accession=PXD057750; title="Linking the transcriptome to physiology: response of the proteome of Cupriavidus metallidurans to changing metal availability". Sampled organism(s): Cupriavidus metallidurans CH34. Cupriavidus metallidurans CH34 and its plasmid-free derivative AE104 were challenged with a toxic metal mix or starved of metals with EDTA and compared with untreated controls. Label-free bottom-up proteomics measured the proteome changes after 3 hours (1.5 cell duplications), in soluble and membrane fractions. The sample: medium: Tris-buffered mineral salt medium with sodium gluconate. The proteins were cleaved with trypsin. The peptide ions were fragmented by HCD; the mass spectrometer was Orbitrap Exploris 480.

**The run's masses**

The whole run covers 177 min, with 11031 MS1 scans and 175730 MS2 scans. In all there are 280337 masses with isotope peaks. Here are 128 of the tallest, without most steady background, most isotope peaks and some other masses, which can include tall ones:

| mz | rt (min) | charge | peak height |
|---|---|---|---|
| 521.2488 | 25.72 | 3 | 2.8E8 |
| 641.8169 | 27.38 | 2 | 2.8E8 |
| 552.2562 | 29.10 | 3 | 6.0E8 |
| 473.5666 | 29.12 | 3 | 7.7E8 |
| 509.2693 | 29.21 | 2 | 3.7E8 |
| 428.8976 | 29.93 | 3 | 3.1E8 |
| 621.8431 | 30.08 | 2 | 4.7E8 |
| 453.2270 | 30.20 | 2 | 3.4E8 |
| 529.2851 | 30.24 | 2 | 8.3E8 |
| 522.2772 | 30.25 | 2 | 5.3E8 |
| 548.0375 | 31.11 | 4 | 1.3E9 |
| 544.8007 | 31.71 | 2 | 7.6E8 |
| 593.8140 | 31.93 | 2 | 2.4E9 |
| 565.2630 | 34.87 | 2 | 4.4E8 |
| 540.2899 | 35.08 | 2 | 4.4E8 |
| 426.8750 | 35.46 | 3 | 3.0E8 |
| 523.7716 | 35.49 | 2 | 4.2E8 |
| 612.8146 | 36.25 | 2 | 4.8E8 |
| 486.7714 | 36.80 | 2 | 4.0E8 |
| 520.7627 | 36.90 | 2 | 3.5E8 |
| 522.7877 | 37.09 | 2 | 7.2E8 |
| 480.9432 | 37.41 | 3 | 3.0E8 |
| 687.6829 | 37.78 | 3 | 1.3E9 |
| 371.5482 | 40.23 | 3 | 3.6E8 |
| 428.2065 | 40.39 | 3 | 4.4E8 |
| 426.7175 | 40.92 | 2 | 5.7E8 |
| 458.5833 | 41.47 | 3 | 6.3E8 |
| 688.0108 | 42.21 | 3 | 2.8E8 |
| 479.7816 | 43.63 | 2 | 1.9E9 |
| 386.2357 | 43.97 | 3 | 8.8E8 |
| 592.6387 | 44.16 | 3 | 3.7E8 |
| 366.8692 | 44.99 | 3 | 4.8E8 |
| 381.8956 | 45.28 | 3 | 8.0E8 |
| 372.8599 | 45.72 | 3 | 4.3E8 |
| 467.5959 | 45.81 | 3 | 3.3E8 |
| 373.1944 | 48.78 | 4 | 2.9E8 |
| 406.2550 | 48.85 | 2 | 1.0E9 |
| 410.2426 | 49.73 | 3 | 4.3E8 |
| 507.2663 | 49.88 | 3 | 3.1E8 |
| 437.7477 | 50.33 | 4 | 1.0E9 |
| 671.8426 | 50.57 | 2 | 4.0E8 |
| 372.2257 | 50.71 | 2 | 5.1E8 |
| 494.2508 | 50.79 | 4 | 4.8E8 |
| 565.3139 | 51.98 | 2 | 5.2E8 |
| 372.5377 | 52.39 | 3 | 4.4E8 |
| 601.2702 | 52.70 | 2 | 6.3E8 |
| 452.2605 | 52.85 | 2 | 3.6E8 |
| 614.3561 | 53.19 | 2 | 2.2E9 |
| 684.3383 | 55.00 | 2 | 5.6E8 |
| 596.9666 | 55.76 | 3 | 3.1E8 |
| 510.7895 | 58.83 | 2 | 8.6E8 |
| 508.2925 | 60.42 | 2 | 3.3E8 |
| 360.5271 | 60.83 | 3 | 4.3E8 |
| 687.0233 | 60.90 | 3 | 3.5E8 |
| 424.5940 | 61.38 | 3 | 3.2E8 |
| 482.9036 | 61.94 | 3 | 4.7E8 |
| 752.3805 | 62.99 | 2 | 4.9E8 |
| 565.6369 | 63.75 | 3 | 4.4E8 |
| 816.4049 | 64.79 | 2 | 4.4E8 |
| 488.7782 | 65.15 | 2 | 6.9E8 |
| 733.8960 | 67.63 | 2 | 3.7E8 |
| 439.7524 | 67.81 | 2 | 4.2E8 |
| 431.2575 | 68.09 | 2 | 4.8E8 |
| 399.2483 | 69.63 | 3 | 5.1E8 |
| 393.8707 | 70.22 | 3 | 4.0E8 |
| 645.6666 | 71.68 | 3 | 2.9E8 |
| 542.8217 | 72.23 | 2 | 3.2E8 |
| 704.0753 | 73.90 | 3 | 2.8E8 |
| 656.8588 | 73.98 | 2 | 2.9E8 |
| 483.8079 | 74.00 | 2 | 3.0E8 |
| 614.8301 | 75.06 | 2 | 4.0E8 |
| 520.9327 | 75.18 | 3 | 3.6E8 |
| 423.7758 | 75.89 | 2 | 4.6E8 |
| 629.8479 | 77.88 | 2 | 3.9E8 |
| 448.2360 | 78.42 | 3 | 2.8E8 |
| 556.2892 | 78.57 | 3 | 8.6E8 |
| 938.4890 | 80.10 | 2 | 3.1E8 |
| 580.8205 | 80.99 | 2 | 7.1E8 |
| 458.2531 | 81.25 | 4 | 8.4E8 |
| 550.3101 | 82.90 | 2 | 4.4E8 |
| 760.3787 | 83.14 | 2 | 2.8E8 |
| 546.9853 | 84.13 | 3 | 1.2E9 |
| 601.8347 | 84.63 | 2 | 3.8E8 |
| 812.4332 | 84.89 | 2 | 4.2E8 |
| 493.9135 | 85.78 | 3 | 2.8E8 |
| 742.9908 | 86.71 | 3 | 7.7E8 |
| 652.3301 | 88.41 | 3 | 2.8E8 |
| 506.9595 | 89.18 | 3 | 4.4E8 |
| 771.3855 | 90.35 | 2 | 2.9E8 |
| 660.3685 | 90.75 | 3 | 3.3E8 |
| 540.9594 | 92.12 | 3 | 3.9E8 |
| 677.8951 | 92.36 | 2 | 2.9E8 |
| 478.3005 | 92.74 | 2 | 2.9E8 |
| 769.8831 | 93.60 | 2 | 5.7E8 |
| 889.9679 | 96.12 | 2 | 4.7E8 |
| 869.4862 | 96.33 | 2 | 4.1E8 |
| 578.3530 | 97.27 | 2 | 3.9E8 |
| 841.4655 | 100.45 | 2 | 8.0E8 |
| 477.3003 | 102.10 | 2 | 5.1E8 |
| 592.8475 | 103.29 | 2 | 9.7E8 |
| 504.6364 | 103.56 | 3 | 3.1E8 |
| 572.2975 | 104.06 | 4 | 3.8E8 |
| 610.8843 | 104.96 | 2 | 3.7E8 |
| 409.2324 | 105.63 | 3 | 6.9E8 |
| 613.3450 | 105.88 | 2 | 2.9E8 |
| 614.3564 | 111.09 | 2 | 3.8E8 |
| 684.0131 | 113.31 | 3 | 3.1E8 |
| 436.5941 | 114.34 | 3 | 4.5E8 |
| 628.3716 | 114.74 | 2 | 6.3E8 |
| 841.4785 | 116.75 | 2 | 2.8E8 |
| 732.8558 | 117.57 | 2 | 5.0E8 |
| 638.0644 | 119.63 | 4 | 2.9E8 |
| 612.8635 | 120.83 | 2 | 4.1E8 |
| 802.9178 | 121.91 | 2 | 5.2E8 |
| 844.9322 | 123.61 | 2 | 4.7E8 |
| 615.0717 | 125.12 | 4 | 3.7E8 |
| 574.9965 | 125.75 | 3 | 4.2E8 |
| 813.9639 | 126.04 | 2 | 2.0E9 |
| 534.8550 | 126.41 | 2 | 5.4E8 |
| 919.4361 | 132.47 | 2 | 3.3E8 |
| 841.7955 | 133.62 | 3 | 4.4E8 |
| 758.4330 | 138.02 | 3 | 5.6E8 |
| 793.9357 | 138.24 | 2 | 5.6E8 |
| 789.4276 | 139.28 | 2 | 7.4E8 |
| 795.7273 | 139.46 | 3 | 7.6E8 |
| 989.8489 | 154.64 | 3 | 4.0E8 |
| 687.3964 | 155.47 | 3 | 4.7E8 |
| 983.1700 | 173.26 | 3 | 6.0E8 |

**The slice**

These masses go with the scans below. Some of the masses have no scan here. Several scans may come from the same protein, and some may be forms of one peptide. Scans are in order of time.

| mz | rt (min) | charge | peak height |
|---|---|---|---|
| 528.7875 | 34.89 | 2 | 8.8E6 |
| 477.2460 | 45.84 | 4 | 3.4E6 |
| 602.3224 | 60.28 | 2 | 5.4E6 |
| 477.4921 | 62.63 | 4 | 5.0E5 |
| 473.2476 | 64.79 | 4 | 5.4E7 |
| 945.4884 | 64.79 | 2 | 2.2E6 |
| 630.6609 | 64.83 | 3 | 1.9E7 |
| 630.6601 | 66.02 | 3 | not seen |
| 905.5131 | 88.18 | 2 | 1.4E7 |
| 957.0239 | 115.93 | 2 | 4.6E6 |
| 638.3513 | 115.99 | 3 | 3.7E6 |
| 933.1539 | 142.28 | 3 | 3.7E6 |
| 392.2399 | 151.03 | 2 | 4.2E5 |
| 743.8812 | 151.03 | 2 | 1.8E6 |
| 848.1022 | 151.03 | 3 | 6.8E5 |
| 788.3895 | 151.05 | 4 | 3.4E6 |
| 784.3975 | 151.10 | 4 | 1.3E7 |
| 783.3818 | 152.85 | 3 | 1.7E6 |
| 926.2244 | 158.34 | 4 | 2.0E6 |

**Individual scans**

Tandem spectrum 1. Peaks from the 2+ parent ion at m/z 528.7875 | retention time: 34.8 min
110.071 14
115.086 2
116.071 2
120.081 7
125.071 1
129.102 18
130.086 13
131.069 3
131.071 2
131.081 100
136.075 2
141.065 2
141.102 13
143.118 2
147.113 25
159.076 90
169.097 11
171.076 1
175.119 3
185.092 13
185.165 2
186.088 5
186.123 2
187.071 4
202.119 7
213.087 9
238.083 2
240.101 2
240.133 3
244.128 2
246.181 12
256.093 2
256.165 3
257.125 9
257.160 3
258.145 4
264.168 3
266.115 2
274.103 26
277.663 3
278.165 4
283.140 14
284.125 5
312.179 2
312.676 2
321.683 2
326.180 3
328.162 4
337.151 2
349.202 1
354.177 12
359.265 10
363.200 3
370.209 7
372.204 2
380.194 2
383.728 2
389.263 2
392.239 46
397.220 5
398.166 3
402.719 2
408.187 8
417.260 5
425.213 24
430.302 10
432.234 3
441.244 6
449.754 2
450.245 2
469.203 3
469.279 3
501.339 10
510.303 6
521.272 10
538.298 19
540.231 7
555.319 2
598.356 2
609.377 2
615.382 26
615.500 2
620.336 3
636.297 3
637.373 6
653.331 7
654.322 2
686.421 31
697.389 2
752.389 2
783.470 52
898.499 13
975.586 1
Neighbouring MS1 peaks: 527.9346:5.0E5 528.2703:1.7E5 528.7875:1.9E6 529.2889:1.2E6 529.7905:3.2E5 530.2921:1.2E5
Fragment ions: {"129.10": "y1-H2O", "130.09": "y1-NH3", "131.08": "a2", "141.07": "b2-H2O", "141.10": "PA-CO internal", "147.11": "y1", "159.08": "b2", "169.10": "PA internal", "185.09": "DP-CO internal", "186.09": "AN internal", "187.07": "AD internal", "213.09": "DP internal", "246.18": "y2", "256.09": "b3-H2O", "256.17": "AAL internal", "257.13": "ANA internal", "274.10": "b3", "283.14": "PAN internal", "284.13": "ADP internal", "328.16": "ANAA internal", "354.18": "PANA internal", "359.27": "y3", "370.21": "NAAL internal", "383.73": "y8-NH3(2+)", "392.24": "y8(2+)", "398.17": "DPAN internal", "425.21": "PANAA internal", "430.30": "y4", "441.24": "y9-NH3(2+)", "449.75": "y9(2+)", "501.34": "y5", "538.30": "PANAAL internal", "598.36": "y6-NH3", "615.38": "y6", "686.42": "y7", "783.47": "y8", "898.50": "y9"}
Ranking: {"SADPANAALVK": "99%"}
Protein: Leucine/isoleucine/valine transporter subunit, periplasmic-binding component of ABC superfamily (livK1, Q1LKG9)

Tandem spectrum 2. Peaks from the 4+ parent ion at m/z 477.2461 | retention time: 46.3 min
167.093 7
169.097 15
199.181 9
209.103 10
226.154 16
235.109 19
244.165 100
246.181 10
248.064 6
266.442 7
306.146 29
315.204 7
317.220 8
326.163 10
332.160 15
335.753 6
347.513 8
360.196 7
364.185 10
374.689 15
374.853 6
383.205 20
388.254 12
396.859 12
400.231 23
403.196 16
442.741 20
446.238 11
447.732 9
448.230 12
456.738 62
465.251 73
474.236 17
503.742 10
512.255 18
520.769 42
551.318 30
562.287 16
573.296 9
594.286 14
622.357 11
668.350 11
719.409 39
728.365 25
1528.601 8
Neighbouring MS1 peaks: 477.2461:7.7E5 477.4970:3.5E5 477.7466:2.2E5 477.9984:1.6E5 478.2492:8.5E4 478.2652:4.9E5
Fragment ions: {"169.10": "PA internal", "235.11": "AY internal", "246.18": "y2", "306.15": "AYA internal", "317.22": "y3", "326.16": "b6-NH3(2+)", "332.16": "PAY internal", "347.51": "b9(3+)", "374.69": "b7-NH3(2+)", "383.21": "b7(2+)", "388.25": "y4", "400.23": "b3", "403.20": "PAYA internal", "447.73": "b8-H2O(2+)", "448.23": "b8-NH3(2+)", "456.74": "b8(2+)", "474.24": "PAYAA internal", "512.26": "b9-NH3(2+)", "520.77": "b9(2+)", "551.32": "y5", "594.29": "b10(2+)", "622.36": "y6", "668.35": "b6", "719.41": "y7"}
Ranking: {"KRDPNGPFQM[+15.9949]PAYAAVK": "99%"}
Protein: Leucine/isoleucine/valine transporter subunit, periplasmic-binding component of ABC superfamily (livK1, Q1LKG9)

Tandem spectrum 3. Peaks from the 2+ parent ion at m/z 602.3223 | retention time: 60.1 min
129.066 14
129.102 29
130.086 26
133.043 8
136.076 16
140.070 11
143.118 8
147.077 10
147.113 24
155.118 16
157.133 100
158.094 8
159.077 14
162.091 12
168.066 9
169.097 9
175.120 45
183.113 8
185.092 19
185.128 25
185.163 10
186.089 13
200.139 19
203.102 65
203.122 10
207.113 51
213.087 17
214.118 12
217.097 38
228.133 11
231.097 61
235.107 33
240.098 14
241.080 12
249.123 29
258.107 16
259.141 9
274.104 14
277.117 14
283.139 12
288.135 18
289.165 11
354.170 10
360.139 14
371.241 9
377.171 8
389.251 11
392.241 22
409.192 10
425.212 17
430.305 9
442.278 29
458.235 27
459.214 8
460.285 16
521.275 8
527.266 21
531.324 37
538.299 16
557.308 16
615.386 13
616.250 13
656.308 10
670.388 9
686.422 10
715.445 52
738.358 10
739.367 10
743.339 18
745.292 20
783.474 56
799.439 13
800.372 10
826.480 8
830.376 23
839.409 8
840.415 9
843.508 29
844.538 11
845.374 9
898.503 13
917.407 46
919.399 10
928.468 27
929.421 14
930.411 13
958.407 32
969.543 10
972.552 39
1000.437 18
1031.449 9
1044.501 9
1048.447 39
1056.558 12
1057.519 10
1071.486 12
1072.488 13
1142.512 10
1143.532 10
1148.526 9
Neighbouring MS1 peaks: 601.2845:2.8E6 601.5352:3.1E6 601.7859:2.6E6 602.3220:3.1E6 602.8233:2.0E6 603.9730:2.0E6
Relative to scan 1, this peptide measures about 147.07 Da heavier. Shared peaks include scan 1's y1, y4, y6, y7, y8, y8(2+) and y9.
Fragment ions: {"129.10": "y1-H2O", "130.09": "y1-NH3", "147.11": "y1", "207.11": "a2", "217.10": "b2-H2O", "235.11": "b2", "288.14": "b3-H2O", "392.24": "y8(2+)", "430.31": "y4", "615.39": "y6", "686.42": "y7", "783.47": "y8", "845.37": "b9", "898.50": "y9", "969.54": "y10", "1056.56": "y11", "1057.52": "b11"}
Ranking: {"FSADPANAALVK": "99%"}
Protein: Leucine/isoleucine/valine transporter subunit, periplasmic-binding component of ABC superfamily (livK1, Q1LKG9)

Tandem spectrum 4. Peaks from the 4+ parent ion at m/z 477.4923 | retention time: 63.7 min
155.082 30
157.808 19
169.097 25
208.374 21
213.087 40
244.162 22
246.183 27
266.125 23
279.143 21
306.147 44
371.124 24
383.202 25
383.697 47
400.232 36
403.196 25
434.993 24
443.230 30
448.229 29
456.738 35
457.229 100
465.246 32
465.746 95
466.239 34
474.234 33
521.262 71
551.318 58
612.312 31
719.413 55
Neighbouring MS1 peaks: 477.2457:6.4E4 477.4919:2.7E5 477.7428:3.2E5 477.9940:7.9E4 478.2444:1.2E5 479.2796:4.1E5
Against scan 2, this peptide measures about 0.98 Da heavier. Recurring here: that scan's b3, y2, y5 and y7. Shifted by that mass, divided by the ion's charge: scan 2's b7(2+) to 383.70, b8(2+) to 457.23, b9(2+) to 521.26.
Fragment ions: {"155.08": "GP internal", "169.10": "PA internal", "213.09": "DP internal", "246.18": "y2", "306.15": "AYA internal", "383.20": "b3-NH3", "383.70": "b7(2+)", "400.23": "b3", "448.23": "b8-H2O(2+)", "457.23": "b8(2+)", "474.23": "PAYAA internal", "521.26": "b9(2+)", "551.32": "y5", "612.31": "b5", "719.41": "y7"}
Ranking: {"KRDPN[+0.9840]GPFQM[+15.9949]PAYAAVK": "95%"}
Protein: Leucine/isoleucine/valine transporter subunit, periplasmic-binding component of ABC superfamily (livK1, Q1LKG9)

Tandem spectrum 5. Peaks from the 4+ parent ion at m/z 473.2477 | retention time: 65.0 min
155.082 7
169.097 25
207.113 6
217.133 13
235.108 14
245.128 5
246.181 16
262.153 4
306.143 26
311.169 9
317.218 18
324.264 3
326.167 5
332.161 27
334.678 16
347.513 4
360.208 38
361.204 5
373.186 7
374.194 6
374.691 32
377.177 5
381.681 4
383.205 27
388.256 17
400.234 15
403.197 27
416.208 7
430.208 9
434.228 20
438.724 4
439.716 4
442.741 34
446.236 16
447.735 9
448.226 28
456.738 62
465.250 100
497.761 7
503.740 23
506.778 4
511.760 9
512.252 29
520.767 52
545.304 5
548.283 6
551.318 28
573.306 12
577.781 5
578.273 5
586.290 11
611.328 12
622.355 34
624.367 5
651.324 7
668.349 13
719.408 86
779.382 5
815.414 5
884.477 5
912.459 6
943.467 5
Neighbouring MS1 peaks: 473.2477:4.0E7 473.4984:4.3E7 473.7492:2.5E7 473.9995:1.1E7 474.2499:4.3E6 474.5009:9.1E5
Against scan 2, the neutral mass is about 15.99 Da lighter. The peaks in common include that scan's b9(2+), b9(3+), y2, y3, y4, y5, y6 and y7. Moved by the same mass, divided by the ion's charge: scan 2's b10(2+) to 586.29.
Fragment ions: {"155.08": "GP internal", "169.10": "PA internal", "207.11": "AY-CO internal", "217.13": "PF-CO internal", "235.11": "AY internal", "245.13": "PF internal", "246.18": "y2", "306.14": "AYA internal", "317.22": "y3", "326.17": "b6-NH3(2+)", "332.16": "PAY internal", "334.68": "b6(2+)", "347.51": "b9(3+)", "360.21": "y7(2+)", "373.19": "PFQ internal", "374.19": "b7-H2O(2+)", "374.69": "b7-NH3(2+)", "383.21": "b7(2+)", "388.26": "y4", "400.23": "b3", "403.20": "PAYA internal", "430.21": "GPFQ internal", "447.74": "b8-H2O(2+)", "448.23": "b8-NH3(2+)", "456.74": "b8(2+)", "511.76": "b9-H2O(2+)", "512.25": "b9-NH3(2+)", "520.77": "b9(2+)", "551.32": "y5", "573.31": "PAYAAV internal", "577.78": "b10-NH3(2+)", "586.29": "b10(2+)", "611.33": "b5", "622.36": "y6", "651.32": "b6-NH3", "668.35": "b6", "719.41": "y7", "884.48": "a8", "912.46": "b8"}
Ranking: {"KRDPNGPFQMPAYAAVK": "99%"}
Protein: Leucine/isoleucine/valine transporter subunit, periplasmic-binding component of ABC superfamily (livK1, Q1LKG9)

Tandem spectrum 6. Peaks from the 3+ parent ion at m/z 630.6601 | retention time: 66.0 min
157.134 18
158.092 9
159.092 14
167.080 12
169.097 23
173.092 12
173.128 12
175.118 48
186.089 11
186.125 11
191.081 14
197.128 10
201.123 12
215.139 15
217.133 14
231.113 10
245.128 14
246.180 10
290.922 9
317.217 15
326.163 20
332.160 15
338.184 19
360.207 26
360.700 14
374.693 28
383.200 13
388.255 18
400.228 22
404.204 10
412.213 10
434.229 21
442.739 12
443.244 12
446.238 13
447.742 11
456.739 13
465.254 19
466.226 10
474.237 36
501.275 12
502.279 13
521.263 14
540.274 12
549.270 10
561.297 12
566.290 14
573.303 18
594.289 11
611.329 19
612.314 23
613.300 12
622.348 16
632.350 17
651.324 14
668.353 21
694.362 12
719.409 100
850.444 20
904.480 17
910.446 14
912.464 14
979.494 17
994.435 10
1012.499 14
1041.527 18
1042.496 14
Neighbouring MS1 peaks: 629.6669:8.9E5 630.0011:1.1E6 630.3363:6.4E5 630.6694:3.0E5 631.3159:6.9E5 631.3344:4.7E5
Same neutral mass as scan 5, at another charge. Recurring here: that scan's b8, b8(2+), y2, y3, y4, y6, y7 and y7(2+).
Fragment ions: {"246.18": "y2", "317.22": "y3", "326.16": "b6-NH3(2+)", "332.16": "PAY internal", "360.21": "y7(2+)", "374.69": "b7-NH3(2+)", "383.20": "b7(2+)", "388.26": "y4", "400.23": "b3", "456.74": "b8(2+)", "573.30": "PAYAAV internal", "594.29": "b5-NH3", "611.33": "b5", "622.35": "y6", "651.32": "b6-NH3", "668.35": "b6", "719.41": "y7", "850.44": "y8", "912.46": "b8"}
Ranking: {"KRDPNGPFQMPAYAAVK": "99%"}
Protein: Leucine/isoleucine/valine transporter subunit, periplasmic-binding component of ABC superfamily (livK1, Q1LKG9)

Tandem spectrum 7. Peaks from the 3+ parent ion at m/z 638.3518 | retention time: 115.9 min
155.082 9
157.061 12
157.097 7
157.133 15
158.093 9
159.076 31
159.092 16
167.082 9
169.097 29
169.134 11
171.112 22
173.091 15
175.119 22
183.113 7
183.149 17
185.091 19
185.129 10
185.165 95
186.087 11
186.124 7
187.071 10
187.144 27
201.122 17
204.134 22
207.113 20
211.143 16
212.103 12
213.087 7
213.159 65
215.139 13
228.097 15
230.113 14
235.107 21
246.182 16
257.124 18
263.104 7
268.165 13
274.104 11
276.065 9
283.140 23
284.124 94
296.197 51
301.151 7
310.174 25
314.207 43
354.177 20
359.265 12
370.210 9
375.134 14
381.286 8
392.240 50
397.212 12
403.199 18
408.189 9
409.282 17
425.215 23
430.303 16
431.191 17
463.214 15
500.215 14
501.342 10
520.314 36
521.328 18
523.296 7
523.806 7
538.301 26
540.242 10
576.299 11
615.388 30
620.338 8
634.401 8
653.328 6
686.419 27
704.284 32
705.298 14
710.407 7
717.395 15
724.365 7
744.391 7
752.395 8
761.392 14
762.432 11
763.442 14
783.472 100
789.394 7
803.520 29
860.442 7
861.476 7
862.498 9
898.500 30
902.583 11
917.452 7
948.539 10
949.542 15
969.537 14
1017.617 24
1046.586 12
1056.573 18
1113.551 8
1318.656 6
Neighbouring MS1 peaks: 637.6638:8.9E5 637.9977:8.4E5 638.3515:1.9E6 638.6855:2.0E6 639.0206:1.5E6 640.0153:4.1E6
Against scan 3, this peptide measures about 709.40 Da heavier. Recurring here: that scan's y4, y6, y7, y8, y8(2+), y9, y10 and y11.
Fragment ions: {"185.17": "a2", "213.16": "b2", "246.18": "y2", "257.12": "ANA internal", "274.10": "SAD internal", "283.14": "PAN internal", "284.12": "PAD internal", "296.20": "b3-H2O", "314.21": "b3", "354.18": "PANA internal", "359.27": "y3", "370.21": "NAAL internal", "392.24": "y8(2+)", "409.28": "b4-H2O", "425.22": "PANAA internal", "430.30": "y4", "431.19": "PADF internal", "501.34": "y5", "538.30": "PANAAL internal", "615.39": "y6", "686.42": "y7", "710.41": "b7", "783.47": "y8", "898.50": "y9", "969.54": "y10", "1056.57": "y11", "1318.66": "y13"}
Ranking: {"LVTLPADFSADPANAALVK": "99%"}
Protein: Leucine/isoleucine/valine transporter subunit, periplasmic-binding component of ABC superfamily (livK1, Q1LKG9)

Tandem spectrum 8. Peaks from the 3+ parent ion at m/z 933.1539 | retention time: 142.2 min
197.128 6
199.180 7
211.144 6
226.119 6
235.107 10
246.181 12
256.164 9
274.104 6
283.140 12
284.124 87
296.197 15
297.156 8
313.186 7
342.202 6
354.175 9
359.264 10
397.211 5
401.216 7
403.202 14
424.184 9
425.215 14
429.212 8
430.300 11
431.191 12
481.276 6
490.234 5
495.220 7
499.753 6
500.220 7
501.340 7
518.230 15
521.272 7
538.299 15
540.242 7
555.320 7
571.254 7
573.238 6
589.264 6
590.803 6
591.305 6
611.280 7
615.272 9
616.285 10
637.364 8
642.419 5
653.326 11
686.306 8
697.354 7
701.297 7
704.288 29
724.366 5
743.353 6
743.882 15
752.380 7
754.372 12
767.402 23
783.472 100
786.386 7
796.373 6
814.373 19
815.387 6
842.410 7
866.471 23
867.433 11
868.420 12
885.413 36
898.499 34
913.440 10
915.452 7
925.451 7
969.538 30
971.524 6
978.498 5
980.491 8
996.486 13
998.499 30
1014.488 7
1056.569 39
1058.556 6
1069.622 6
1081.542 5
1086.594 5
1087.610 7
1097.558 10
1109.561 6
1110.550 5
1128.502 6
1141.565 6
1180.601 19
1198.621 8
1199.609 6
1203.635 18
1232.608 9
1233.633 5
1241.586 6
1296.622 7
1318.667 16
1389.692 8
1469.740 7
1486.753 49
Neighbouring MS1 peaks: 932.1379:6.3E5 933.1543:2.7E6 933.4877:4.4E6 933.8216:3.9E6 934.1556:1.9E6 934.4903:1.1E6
Relative to scan 7, the neutral mass is about 884.41 Da heavier. The peaks in common include that scan's y3, y4, y5, y8, y9, y10, y11 and y13. Shifted by that mass: that scan's b2 to 1097.56 (b12 here), b3 to 1198.62 (b13 here).
Fragment ions: {"211.14": "LP internal", "226.12": "AGP internal", "235.11": "FS internal", "246.18": "y2", "256.16": "b3", "274.10": "SEG internal", "283.14": "PAN internal", "284.12": "PAD internal", "297.16": "AGPA internal", "313.19": "b4", "354.18": "PANA internal", "359.26": "y3", "397.21": "LPAD internal", "425.22": "PANAA internal", "430.30": "y4", "431.19": "PADF internal", "481.28": "b6", "501.34": "y5", "538.30": "PANAAL internal", "573.24": "PASEGM internal", "589.26": "PADFSA internal", "697.35": "b8", "743.88": "y15(2+)", "754.37": "b9", "783.47": "y8", "885.41": "b10", "898.50": "y9", "969.54": "y10", "980.49": "b11-H2O", "998.50": "b11", "1056.57": "y11", "1097.56": "b12", "1180.60": "b13-H2O", "1198.62": "b13", "1203.64": "y12", "1318.67": "y13", "1389.69": "y14", "1469.74": "y15-NH3", "1486.75": "y15"}
Ranking: {"AIAGPASEGMLVTLPADFSADPANAALVK": "99%"}
Protein: Leucine/isoleucine/valine transporter subunit, periplasmic-binding component of ABC superfamily (livK1, Q1LKG9)

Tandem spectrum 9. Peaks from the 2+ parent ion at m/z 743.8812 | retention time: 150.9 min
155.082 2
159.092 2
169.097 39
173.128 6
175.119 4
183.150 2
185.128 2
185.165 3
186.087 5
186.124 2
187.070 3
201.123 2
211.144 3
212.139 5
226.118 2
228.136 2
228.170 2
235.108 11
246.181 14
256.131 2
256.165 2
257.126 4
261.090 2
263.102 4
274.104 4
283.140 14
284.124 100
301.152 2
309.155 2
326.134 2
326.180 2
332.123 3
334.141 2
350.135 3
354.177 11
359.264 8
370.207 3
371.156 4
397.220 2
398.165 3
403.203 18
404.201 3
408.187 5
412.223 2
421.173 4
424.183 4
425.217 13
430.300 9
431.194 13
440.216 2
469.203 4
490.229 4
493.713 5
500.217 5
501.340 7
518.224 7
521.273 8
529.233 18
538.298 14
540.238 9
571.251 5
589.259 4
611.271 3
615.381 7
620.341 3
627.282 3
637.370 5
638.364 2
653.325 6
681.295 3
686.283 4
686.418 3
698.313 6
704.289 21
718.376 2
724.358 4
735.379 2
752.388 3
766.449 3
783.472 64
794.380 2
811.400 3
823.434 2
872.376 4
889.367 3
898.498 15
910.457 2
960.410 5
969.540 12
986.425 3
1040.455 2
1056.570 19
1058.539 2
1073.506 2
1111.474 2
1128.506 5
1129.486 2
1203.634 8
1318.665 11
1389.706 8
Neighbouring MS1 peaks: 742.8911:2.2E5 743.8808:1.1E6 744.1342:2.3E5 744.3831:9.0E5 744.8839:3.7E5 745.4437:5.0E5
Against scan 3, the neutral mass is about 283.12 Da heavier. Recurring here: that scan's y4, y6, y7, y8, y9, y10 and y11. Moved by the same mass: scan 3's b2 to 518.22 (b5 here), b9 to 1128.51 (b12 here).
Fragment ions: {"169.10": "b2", "185.13": "AL internal", "186.09": "AN internal", "187.07": "AD internal", "228.17": "y2-H2O", "235.11": "FS internal", "246.18": "y2", "256.13": "a3", "256.17": "AAL internal", "257.13": "ANA internal", "263.10": "DF internal", "274.10": "SAD internal", "283.14": "PAN internal", "284.12": "b3", "332.12": "DFS-H2O internal", "334.14": "ADF internal", "350.14": "DFS internal", "354.18": "PANA internal", "359.26": "y3", "370.21": "NAAL internal", "371.16": "SADP internal", "398.17": "DPAN internal", "421.17": "ADFS internal", "425.22": "PANAA internal", "430.30": "y4", "431.19": "b4", "490.23": "a5", "500.22": "b5-H2O", "501.34": "y5", "518.22": "b5", "538.30": "PANAAL internal", "571.25": "b6-H2O", "589.26": "b6", "615.38": "y6", "686.28": "b7-H2O", "686.42": "y7", "704.29": "b7", "766.45": "y8-NH3", "783.47": "y8", "872.38": "b9", "898.50": "y9", "969.54": "y10", "986.43": "b10", "1056.57": "y11", "1111.47": "b12-NH3", "1128.51": "b12", "1203.63": "y12", "1318.67": "y13", "1389.71": "y14"}
Ranking: {"PADFSADPANAALVK": "99%"}
Protein: Leucine/isoleucine/valine transporter subunit, periplasmic-binding component of ABC superfamily (livK1, Q1LKG9)

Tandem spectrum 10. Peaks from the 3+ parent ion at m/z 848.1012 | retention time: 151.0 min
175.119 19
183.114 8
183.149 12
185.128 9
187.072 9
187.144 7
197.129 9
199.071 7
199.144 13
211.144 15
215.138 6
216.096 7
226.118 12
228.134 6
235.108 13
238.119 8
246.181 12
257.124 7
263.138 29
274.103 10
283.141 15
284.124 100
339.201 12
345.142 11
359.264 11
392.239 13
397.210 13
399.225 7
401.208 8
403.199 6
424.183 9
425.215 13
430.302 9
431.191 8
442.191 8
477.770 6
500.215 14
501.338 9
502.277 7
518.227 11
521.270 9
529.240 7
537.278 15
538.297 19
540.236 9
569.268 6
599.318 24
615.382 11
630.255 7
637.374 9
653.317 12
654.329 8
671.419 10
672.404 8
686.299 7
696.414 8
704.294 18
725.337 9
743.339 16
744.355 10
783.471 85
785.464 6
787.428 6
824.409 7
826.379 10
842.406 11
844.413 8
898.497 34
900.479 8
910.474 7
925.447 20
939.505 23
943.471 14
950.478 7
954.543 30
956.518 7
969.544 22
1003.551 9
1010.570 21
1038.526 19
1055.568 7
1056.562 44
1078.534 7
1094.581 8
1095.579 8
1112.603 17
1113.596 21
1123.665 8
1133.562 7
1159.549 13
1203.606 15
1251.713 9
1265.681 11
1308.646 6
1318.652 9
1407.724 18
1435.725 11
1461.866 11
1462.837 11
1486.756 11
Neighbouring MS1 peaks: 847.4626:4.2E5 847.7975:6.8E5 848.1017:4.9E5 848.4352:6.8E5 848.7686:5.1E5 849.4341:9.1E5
Compared with scan 8, the neutral mass is about 255.16 Da lighter. The peaks in common include that scan's y4, y5, y8, y9, y10, y11, y13 and y15. Moved by the same mass: that scan's b6 to 226.12 (b3 here), b8 to 442.19 (b5 here), b10 to 630.26 (b7 here), b11 to 743.34 (b8 here), b12 to 842.41 (b9 here).
Fragment ions: {"226.12": "b3", "246.18": "y2", "257.12": "ANA internal", "274.10": "SEG internal", "283.14": "PAN internal", "284.12": "PAD internal", "345.14": "ASEG internal", "359.26": "y3", "392.24": "y8(2+)", "397.21": "LPAD internal", "424.18": "b5-H2O", "425.22": "PANAA internal", "430.30": "y4", "431.19": "PADF internal", "442.19": "b5", "501.34": "y5", "518.23": "PADFS internal", "538.30": "PANAAL internal", "615.38": "y6", "630.26": "b7", "743.34": "b8", "783.47": "y8", "842.41": "b9", "898.50": "y9", "900.48": "y18(2+)", "925.45": "b10-H2O", "969.54": "y10", "1038.53": "b11-H2O", "1056.56": "y11", "1318.65": "y13", "1486.76": "y15"}
Ranking: {"GPASEGMLVTLPADFSADPANAALVK": "99%"}
Protein: Leucine/isoleucine/valine transporter subunit, periplasmic-binding component of ABC superfamily (livK1, Q1LKG9)

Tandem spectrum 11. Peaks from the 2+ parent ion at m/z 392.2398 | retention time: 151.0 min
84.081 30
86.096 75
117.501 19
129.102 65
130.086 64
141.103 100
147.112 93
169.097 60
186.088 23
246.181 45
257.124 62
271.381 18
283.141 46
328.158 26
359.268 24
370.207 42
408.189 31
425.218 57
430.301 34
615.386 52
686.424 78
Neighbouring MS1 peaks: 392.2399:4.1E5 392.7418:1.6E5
Relative to scan 1, the neutral mass is about 273.10 Da lighter. Recurring here: scan 1's y1, y2, y3, y4, y6 and y7.
Fragment ions: {"84.08": "imm. K-NH3", "86.10": "imm. L/I", "129.10": "y1-H2O", "130.09": "y1-NH3", "141.10": "a2", "147.11": "y1", "169.10": "b2", "186.09": "AN internal", "246.18": "y2", "257.12": "ANA internal", "283.14": "b3", "359.27": "y3", "370.21": "NAAL internal", "408.19": "b5-NH3", "425.22": "b5", "430.30": "y4", "615.39": "y6", "686.42": "y7"}
Ranking: {"PANAALVK": "99%"}
Protein: Leucine/isoleucine/valine transporter subunit, periplasmic-binding component of ABC superfamily (livK1, Q1LKG9)

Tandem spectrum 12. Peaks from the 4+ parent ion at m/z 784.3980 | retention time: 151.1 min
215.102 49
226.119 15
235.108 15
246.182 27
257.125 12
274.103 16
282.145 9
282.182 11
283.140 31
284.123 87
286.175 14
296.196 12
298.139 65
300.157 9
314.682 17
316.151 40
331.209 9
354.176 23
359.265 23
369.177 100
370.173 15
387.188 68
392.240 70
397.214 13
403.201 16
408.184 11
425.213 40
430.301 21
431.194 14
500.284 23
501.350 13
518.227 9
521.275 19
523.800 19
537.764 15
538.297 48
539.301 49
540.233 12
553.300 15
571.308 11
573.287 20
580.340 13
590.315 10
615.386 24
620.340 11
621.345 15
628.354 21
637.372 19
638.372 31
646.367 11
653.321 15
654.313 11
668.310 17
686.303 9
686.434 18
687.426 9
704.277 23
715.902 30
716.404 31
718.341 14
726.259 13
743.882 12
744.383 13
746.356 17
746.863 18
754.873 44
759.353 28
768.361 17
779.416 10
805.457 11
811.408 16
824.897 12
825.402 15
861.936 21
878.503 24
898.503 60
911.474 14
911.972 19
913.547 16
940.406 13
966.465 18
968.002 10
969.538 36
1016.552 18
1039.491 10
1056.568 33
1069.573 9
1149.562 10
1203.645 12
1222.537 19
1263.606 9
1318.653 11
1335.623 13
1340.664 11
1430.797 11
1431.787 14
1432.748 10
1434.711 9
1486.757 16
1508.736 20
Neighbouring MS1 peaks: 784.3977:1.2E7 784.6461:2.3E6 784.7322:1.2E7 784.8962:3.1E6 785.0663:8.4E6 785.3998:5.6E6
Compared with scan 8, this peptide measures about 337.12 Da heavier. Recurring here: scan 8's y4, y9, y10, y11, y12, y13, y15 and y15(2+). Moved by the same mass: scan 8's b10 to 1222.54 (b13 here), b11 to 1335.62 (b14 here), b12 to 1434.71 (b15 here).
Fragment ions: {"215.10": "b2", "226.12": "AGP internal", "246.18": "y2", "257.13": "ANA internal", "274.10": "SAD internal", "282.18": "LPA internal", "283.14": "PAN internal", "284.12": "PAD internal", "286.18": "TAI internal", "298.14": "b3-H2O", "316.15": "b3", "354.18": "PANA internal", "359.27": "y3", "369.18": "b4-H2O", "387.19": "b4", "392.24": "y8(2+)", "425.21": "PANAA internal", "430.30": "y4", "431.19": "PADF internal", "518.23": "PADFS internal", "538.30": "PANAAL internal", "553.30": "b6-H2O", "571.31": "b6", "615.39": "y6", "743.88": "y15(2+)", "744.38": "y15(2+) 13C", "898.50": "y9", "969.54": "y10", "1056.57": "y11", "1203.65": "y12", "1222.54": "b13", "1318.65": "y13", "1335.62": "b14", "1434.71": "b15", "1486.76": "y15"}
Ranking: {"DVTAIAGPASEGMLVTLPADFSADPANAALVK and a sodium ion in place of a proton (+21.982 Da), position not fixed by the fragments": "90%"}
Protein: Leucine/isoleucine/valine transporter subunit, periplasmic-binding component of ABC superfamily (livK1, Q1LKG9)

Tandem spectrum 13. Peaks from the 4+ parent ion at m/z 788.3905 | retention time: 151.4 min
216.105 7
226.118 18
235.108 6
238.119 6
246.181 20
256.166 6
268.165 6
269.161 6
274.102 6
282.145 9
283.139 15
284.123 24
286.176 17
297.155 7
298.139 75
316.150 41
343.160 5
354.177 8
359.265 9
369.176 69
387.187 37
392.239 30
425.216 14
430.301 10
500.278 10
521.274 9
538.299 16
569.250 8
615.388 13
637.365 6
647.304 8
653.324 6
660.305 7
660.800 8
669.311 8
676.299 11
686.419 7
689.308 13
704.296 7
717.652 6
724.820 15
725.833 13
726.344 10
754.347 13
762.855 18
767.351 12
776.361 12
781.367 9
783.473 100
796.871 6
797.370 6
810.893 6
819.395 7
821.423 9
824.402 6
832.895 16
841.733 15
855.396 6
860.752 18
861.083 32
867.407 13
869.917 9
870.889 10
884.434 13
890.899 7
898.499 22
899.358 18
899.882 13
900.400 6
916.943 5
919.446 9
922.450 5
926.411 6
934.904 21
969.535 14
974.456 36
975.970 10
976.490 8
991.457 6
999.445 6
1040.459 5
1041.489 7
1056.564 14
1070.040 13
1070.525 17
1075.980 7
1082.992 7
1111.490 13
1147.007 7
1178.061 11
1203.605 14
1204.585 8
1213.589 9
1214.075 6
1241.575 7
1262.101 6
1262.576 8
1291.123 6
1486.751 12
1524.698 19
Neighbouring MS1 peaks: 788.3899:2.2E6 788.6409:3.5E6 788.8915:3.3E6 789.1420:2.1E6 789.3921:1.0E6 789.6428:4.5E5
Compared with scan 12, this peptide measures about 15.97 Da heavier. The peaks in common include that scan's y2, y3, y4, y6, y8(2+), y9, y10 and y11.
Fragment ions: {"226.12": "AGP internal", "235.11": "FS internal", "246.18": "y2", "256.17": "AIA internal", "268.17": "TAI-H2O internal", "274.10": "SEG internal", "283.14": "PAN internal", "284.12": "ADP internal", "286.18": "TAI internal", "297.16": "AGPA internal", "298.14": "b3-H2O", "316.15": "b3", "354.18": "PANA internal", "359.27": "y3", "369.18": "b4-H2O", "387.19": "b4", "392.24": "y8(2+)", "425.22": "PANAA internal", "430.30": "y4", "500.28": "b5", "538.30": "PANAAL internal", "615.39": "y6", "686.42": "y7", "754.35": "y15-NH3(2+)", "762.86": "y15(2+)", "783.47": "y8", "810.89": "y16-NH3(2+)", "819.40": "y16(2+)", "869.92": "y17(2+)", "898.50": "y9", "919.45": "y18(2+)", "969.54": "y10", "1056.56": "y11", "1070.04": "y21(2+)", "1178.06": "y23(2+)", "1204.59": "y24-H2O(2+)", "1213.59": "y24(2+)", "1262.10": "y25(2+)", "1524.70": "y15"}
Ranking: {"DVTAIAGPASEGMLVTLPADFSADPANAALVK and a potassium ion in place of a proton (+37.956 Da), position not fixed by the fragments": "90%"}
Protein: Leucine/isoleucine/valine transporter subunit, periplasmic-binding component of ABC superfamily (livK1, Q1LKG9)

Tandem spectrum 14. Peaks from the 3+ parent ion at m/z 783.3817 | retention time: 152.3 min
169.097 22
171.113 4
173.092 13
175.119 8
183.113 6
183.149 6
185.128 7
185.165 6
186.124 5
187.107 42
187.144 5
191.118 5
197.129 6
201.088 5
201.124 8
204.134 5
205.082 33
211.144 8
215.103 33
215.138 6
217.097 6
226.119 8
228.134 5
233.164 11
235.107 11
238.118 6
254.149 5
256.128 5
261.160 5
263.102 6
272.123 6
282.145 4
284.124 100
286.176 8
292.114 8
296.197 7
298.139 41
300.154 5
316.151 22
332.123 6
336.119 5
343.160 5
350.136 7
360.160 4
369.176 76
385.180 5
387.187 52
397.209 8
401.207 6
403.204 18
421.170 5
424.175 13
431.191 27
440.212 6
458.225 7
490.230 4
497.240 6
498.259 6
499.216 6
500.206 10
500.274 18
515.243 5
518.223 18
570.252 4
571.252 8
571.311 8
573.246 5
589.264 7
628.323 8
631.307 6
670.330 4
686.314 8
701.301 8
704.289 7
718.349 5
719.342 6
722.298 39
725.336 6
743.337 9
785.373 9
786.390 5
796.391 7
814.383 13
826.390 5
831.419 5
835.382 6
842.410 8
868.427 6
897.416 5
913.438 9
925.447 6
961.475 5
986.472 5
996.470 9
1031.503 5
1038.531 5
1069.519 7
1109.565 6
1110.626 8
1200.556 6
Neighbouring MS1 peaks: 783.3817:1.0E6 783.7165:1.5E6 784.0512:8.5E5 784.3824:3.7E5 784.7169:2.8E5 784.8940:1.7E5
Relative to scan 12, the neutral mass is about 786.44 Da lighter. Shared peaks include that scan's b2, b3, b4 and b6.
Fragment ions: {"187.11": "a2", "205.08": "y2", "215.10": "b2", "226.12": "AGP internal", "238.12": "PAS-H2O internal", "256.13": "PAS internal", "284.12": "PAD internal", "286.18": "TAI internal", "292.11": "y3", "298.14": "b3-H2O", "316.15": "b3", "332.12": "DFS-H2O internal", "350.14": "DFS internal", "369.18": "b4-H2O", "387.19": "b4", "397.21": "LPAD internal", "421.17": "y4-H2O", "431.19": "PADF internal", "500.27": "b5", "518.22": "PADFS internal", "571.31": "b6", "589.26": "PADFSA internal", "628.32": "b7", "704.29": "y7-H2O", "722.30": "y7", "835.38": "y8", "1069.52": "b12", "1200.56": "b13"}
Ranking: {"DVTAIAGPASEGMLVTLPADFSAD": "99%"}
Protein: Leucine/isoleucine/valine transporter subunit, periplasmic-binding component of ABC superfamily (livK1, Q1LKG9)

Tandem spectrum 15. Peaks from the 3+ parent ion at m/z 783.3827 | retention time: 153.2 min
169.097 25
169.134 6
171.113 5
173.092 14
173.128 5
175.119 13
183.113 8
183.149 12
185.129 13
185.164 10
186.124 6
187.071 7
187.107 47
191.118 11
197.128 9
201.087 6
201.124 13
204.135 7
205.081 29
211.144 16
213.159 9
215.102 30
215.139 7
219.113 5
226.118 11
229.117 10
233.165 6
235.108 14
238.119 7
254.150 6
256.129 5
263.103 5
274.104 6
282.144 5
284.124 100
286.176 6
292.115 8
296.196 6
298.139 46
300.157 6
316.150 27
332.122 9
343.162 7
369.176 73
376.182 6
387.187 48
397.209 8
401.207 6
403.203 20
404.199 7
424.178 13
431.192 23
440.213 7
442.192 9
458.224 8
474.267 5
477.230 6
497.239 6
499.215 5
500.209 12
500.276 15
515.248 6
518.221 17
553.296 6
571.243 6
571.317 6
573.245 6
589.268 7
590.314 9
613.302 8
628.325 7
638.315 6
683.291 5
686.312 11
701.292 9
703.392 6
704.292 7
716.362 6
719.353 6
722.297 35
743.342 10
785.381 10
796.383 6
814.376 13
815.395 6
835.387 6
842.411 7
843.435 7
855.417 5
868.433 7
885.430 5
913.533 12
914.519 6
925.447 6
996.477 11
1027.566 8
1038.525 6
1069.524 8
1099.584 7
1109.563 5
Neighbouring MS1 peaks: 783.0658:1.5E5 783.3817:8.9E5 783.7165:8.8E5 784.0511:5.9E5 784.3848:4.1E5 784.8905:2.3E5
Same precursor as scan 14. The peaks in common include scan 14's b5, b6, b7, b12, y2, y3, y7 and y8.
Fragment ions: {"187.07": "y2-H2O", "187.11": "a2", "205.08": "y2", "215.10": "b2", "226.12": "AGP internal", "238.12": "PAS-H2O internal", "256.13": "PAS internal", "274.10": "y3-H2O", "284.12": "PAD internal", "286.18": "TAI internal", "292.12": "y3", "298.14": "b3-H2O", "316.15": "b3", "369.18": "b4-H2O", "387.19": "b4", "397.21": "LPAD internal", "431.19": "PADF internal", "442.19": "PASEG internal", "500.28": "b5", "518.22": "PADFS internal", "553.30": "b6-H2O", "571.32": "b6", "628.33": "b7", "704.29": "y7-H2O", "722.30": "y7", "835.39": "y8", "1069.52": "b12"}
Ranking: {"DVTAIAGPASEGMLVTLPADFSAD": "90%"}
Protein: Leucine/isoleucine/valine transporter subunit, periplasmic-binding component of ABC superfamily (livK1, Q1LKG9)

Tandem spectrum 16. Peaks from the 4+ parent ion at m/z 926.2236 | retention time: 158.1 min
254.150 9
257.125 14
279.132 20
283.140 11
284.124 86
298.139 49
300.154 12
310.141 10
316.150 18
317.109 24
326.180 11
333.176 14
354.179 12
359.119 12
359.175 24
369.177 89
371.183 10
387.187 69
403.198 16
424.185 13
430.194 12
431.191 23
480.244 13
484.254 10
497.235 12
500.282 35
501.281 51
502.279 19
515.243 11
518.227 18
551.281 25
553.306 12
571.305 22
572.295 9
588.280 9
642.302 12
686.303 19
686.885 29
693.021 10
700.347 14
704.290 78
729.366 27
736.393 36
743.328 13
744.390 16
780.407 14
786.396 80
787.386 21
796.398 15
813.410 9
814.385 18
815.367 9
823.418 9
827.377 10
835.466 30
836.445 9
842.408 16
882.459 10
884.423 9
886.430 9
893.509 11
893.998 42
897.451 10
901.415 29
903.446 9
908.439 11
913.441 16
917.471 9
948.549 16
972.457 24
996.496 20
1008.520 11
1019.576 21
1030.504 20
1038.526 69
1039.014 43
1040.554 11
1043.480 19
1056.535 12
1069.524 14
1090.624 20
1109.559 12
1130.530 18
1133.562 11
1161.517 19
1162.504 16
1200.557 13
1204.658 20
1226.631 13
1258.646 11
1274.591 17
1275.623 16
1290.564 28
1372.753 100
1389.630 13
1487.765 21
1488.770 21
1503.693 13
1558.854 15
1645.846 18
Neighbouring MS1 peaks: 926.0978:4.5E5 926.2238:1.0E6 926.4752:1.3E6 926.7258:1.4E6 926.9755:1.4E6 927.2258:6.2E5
Against scan 15, the neutral mass is about 1353.74 Da heavier. Recurring here: scan 15's b3, b4, b6 and b12. Shifted by that mass: scan 15's y3 to 1645.85 (y16 here).
Fragment ions: {"257.13": "ANA internal", "283.14": "PAN internal", "284.12": "PAD internal", "298.14": "b3-H2O", "316.15": "b3", "333.18": "y3", "354.18": "PANA internal", "369.18": "b4-H2O", "387.19": "b4", "431.19": "EGML internal", "480.24": "y4", "551.28": "y5", "553.31": "b6-H2O", "571.31": "b6", "686.89": "y13(2+)", "736.39": "y6", "744.39": "y14(2+)", "823.42": "y16(2+)", "835.47": "y7", "897.45": "y26(3+)", "948.55": "y8", "1019.58": "y9", "1038.53": "y20(2+)", "1069.52": "b12", "1090.62": "y10", "1200.56": "b13", "1204.66": "y11", "1372.75": "y13", "1487.77": "y14", "1488.77": "y14 13C", "1645.85": "y16"}
Ranking: {"DVTAIAGPASEGMLVTLPADFSADPANAALVK[+57.0215]AFADK": "90%"}
Protein: Leucine/isoleucine/valine transporter subunit, periplasmic-binding component of ABC superfamily (livK1, Q1LKG9)

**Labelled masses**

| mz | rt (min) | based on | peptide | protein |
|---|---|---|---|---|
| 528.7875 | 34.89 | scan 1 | SADPANAALVK | livK1 |
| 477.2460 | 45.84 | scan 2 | KRDPNGPFQM[+15.9949]PAYAAVK | livK1 |
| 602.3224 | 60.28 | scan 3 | FSADPANAALVK | livK1 |
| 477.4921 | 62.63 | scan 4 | KRDPN[+0.9840]GPFQM[+15.9949]PAYAAVK | livK1 |
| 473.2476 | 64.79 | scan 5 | KRDPNGPFQMPAYAAVK | livK1 |
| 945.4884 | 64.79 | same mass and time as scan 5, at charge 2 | KRDPNGPFQMPAYAAVK | livK1 |
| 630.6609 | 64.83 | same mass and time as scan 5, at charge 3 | KRDPNGPFQMPAYAAVK | livK1 |
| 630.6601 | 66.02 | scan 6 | KRDPNGPFQMPAYAAVK | livK1 |
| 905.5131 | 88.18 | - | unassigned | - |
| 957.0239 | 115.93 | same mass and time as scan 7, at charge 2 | LVTLPADFSADPANAALVK | livK1 |
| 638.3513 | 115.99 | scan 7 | LVTLPADFSADPANAALVK | livK1 |
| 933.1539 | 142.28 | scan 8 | AIAGPASEGMLVTLPADFSADPANAALVK | livK1 |
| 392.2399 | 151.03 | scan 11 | PANAALVK | livK1 |
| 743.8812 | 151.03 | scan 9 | PADFSADPANAALVK | livK1 |
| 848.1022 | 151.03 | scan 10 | GPASEGMLVTLPADFSADPANAALVK | livK1 |
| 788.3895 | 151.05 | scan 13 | DVTAIAGPASEGMLVTLPADFSADPANAALVK + a potassium ion in place of a proton (+37.956 Da) (site open) | livK1 |
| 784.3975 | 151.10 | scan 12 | DVTAIAGPASEGMLVTLPADFSADPANAALVK plus a sodium ion in place of a proton (+21.982 Da), site not determined | livK1 |
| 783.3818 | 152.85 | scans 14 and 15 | DVTAIAGPASEGMLVTLPADFSAD | livK1 |
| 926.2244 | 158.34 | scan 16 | DVTAIAGPASEGMLVTLPADFSADPANAALVK[+57.0215]AFADK | livK1 |

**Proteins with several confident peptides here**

- Scans 1, 2, 3, 4, 5, 6, 7, 8, 9, 10, 11, 12, 13, 14, 15 and 16: 11 peptides of Leucine/isoleucine/valine transporter subunit, periplasmic-binding component of ABC superfamily (livK1, Q1LKG9). These scans cover residues 261-314 of its 375 residues.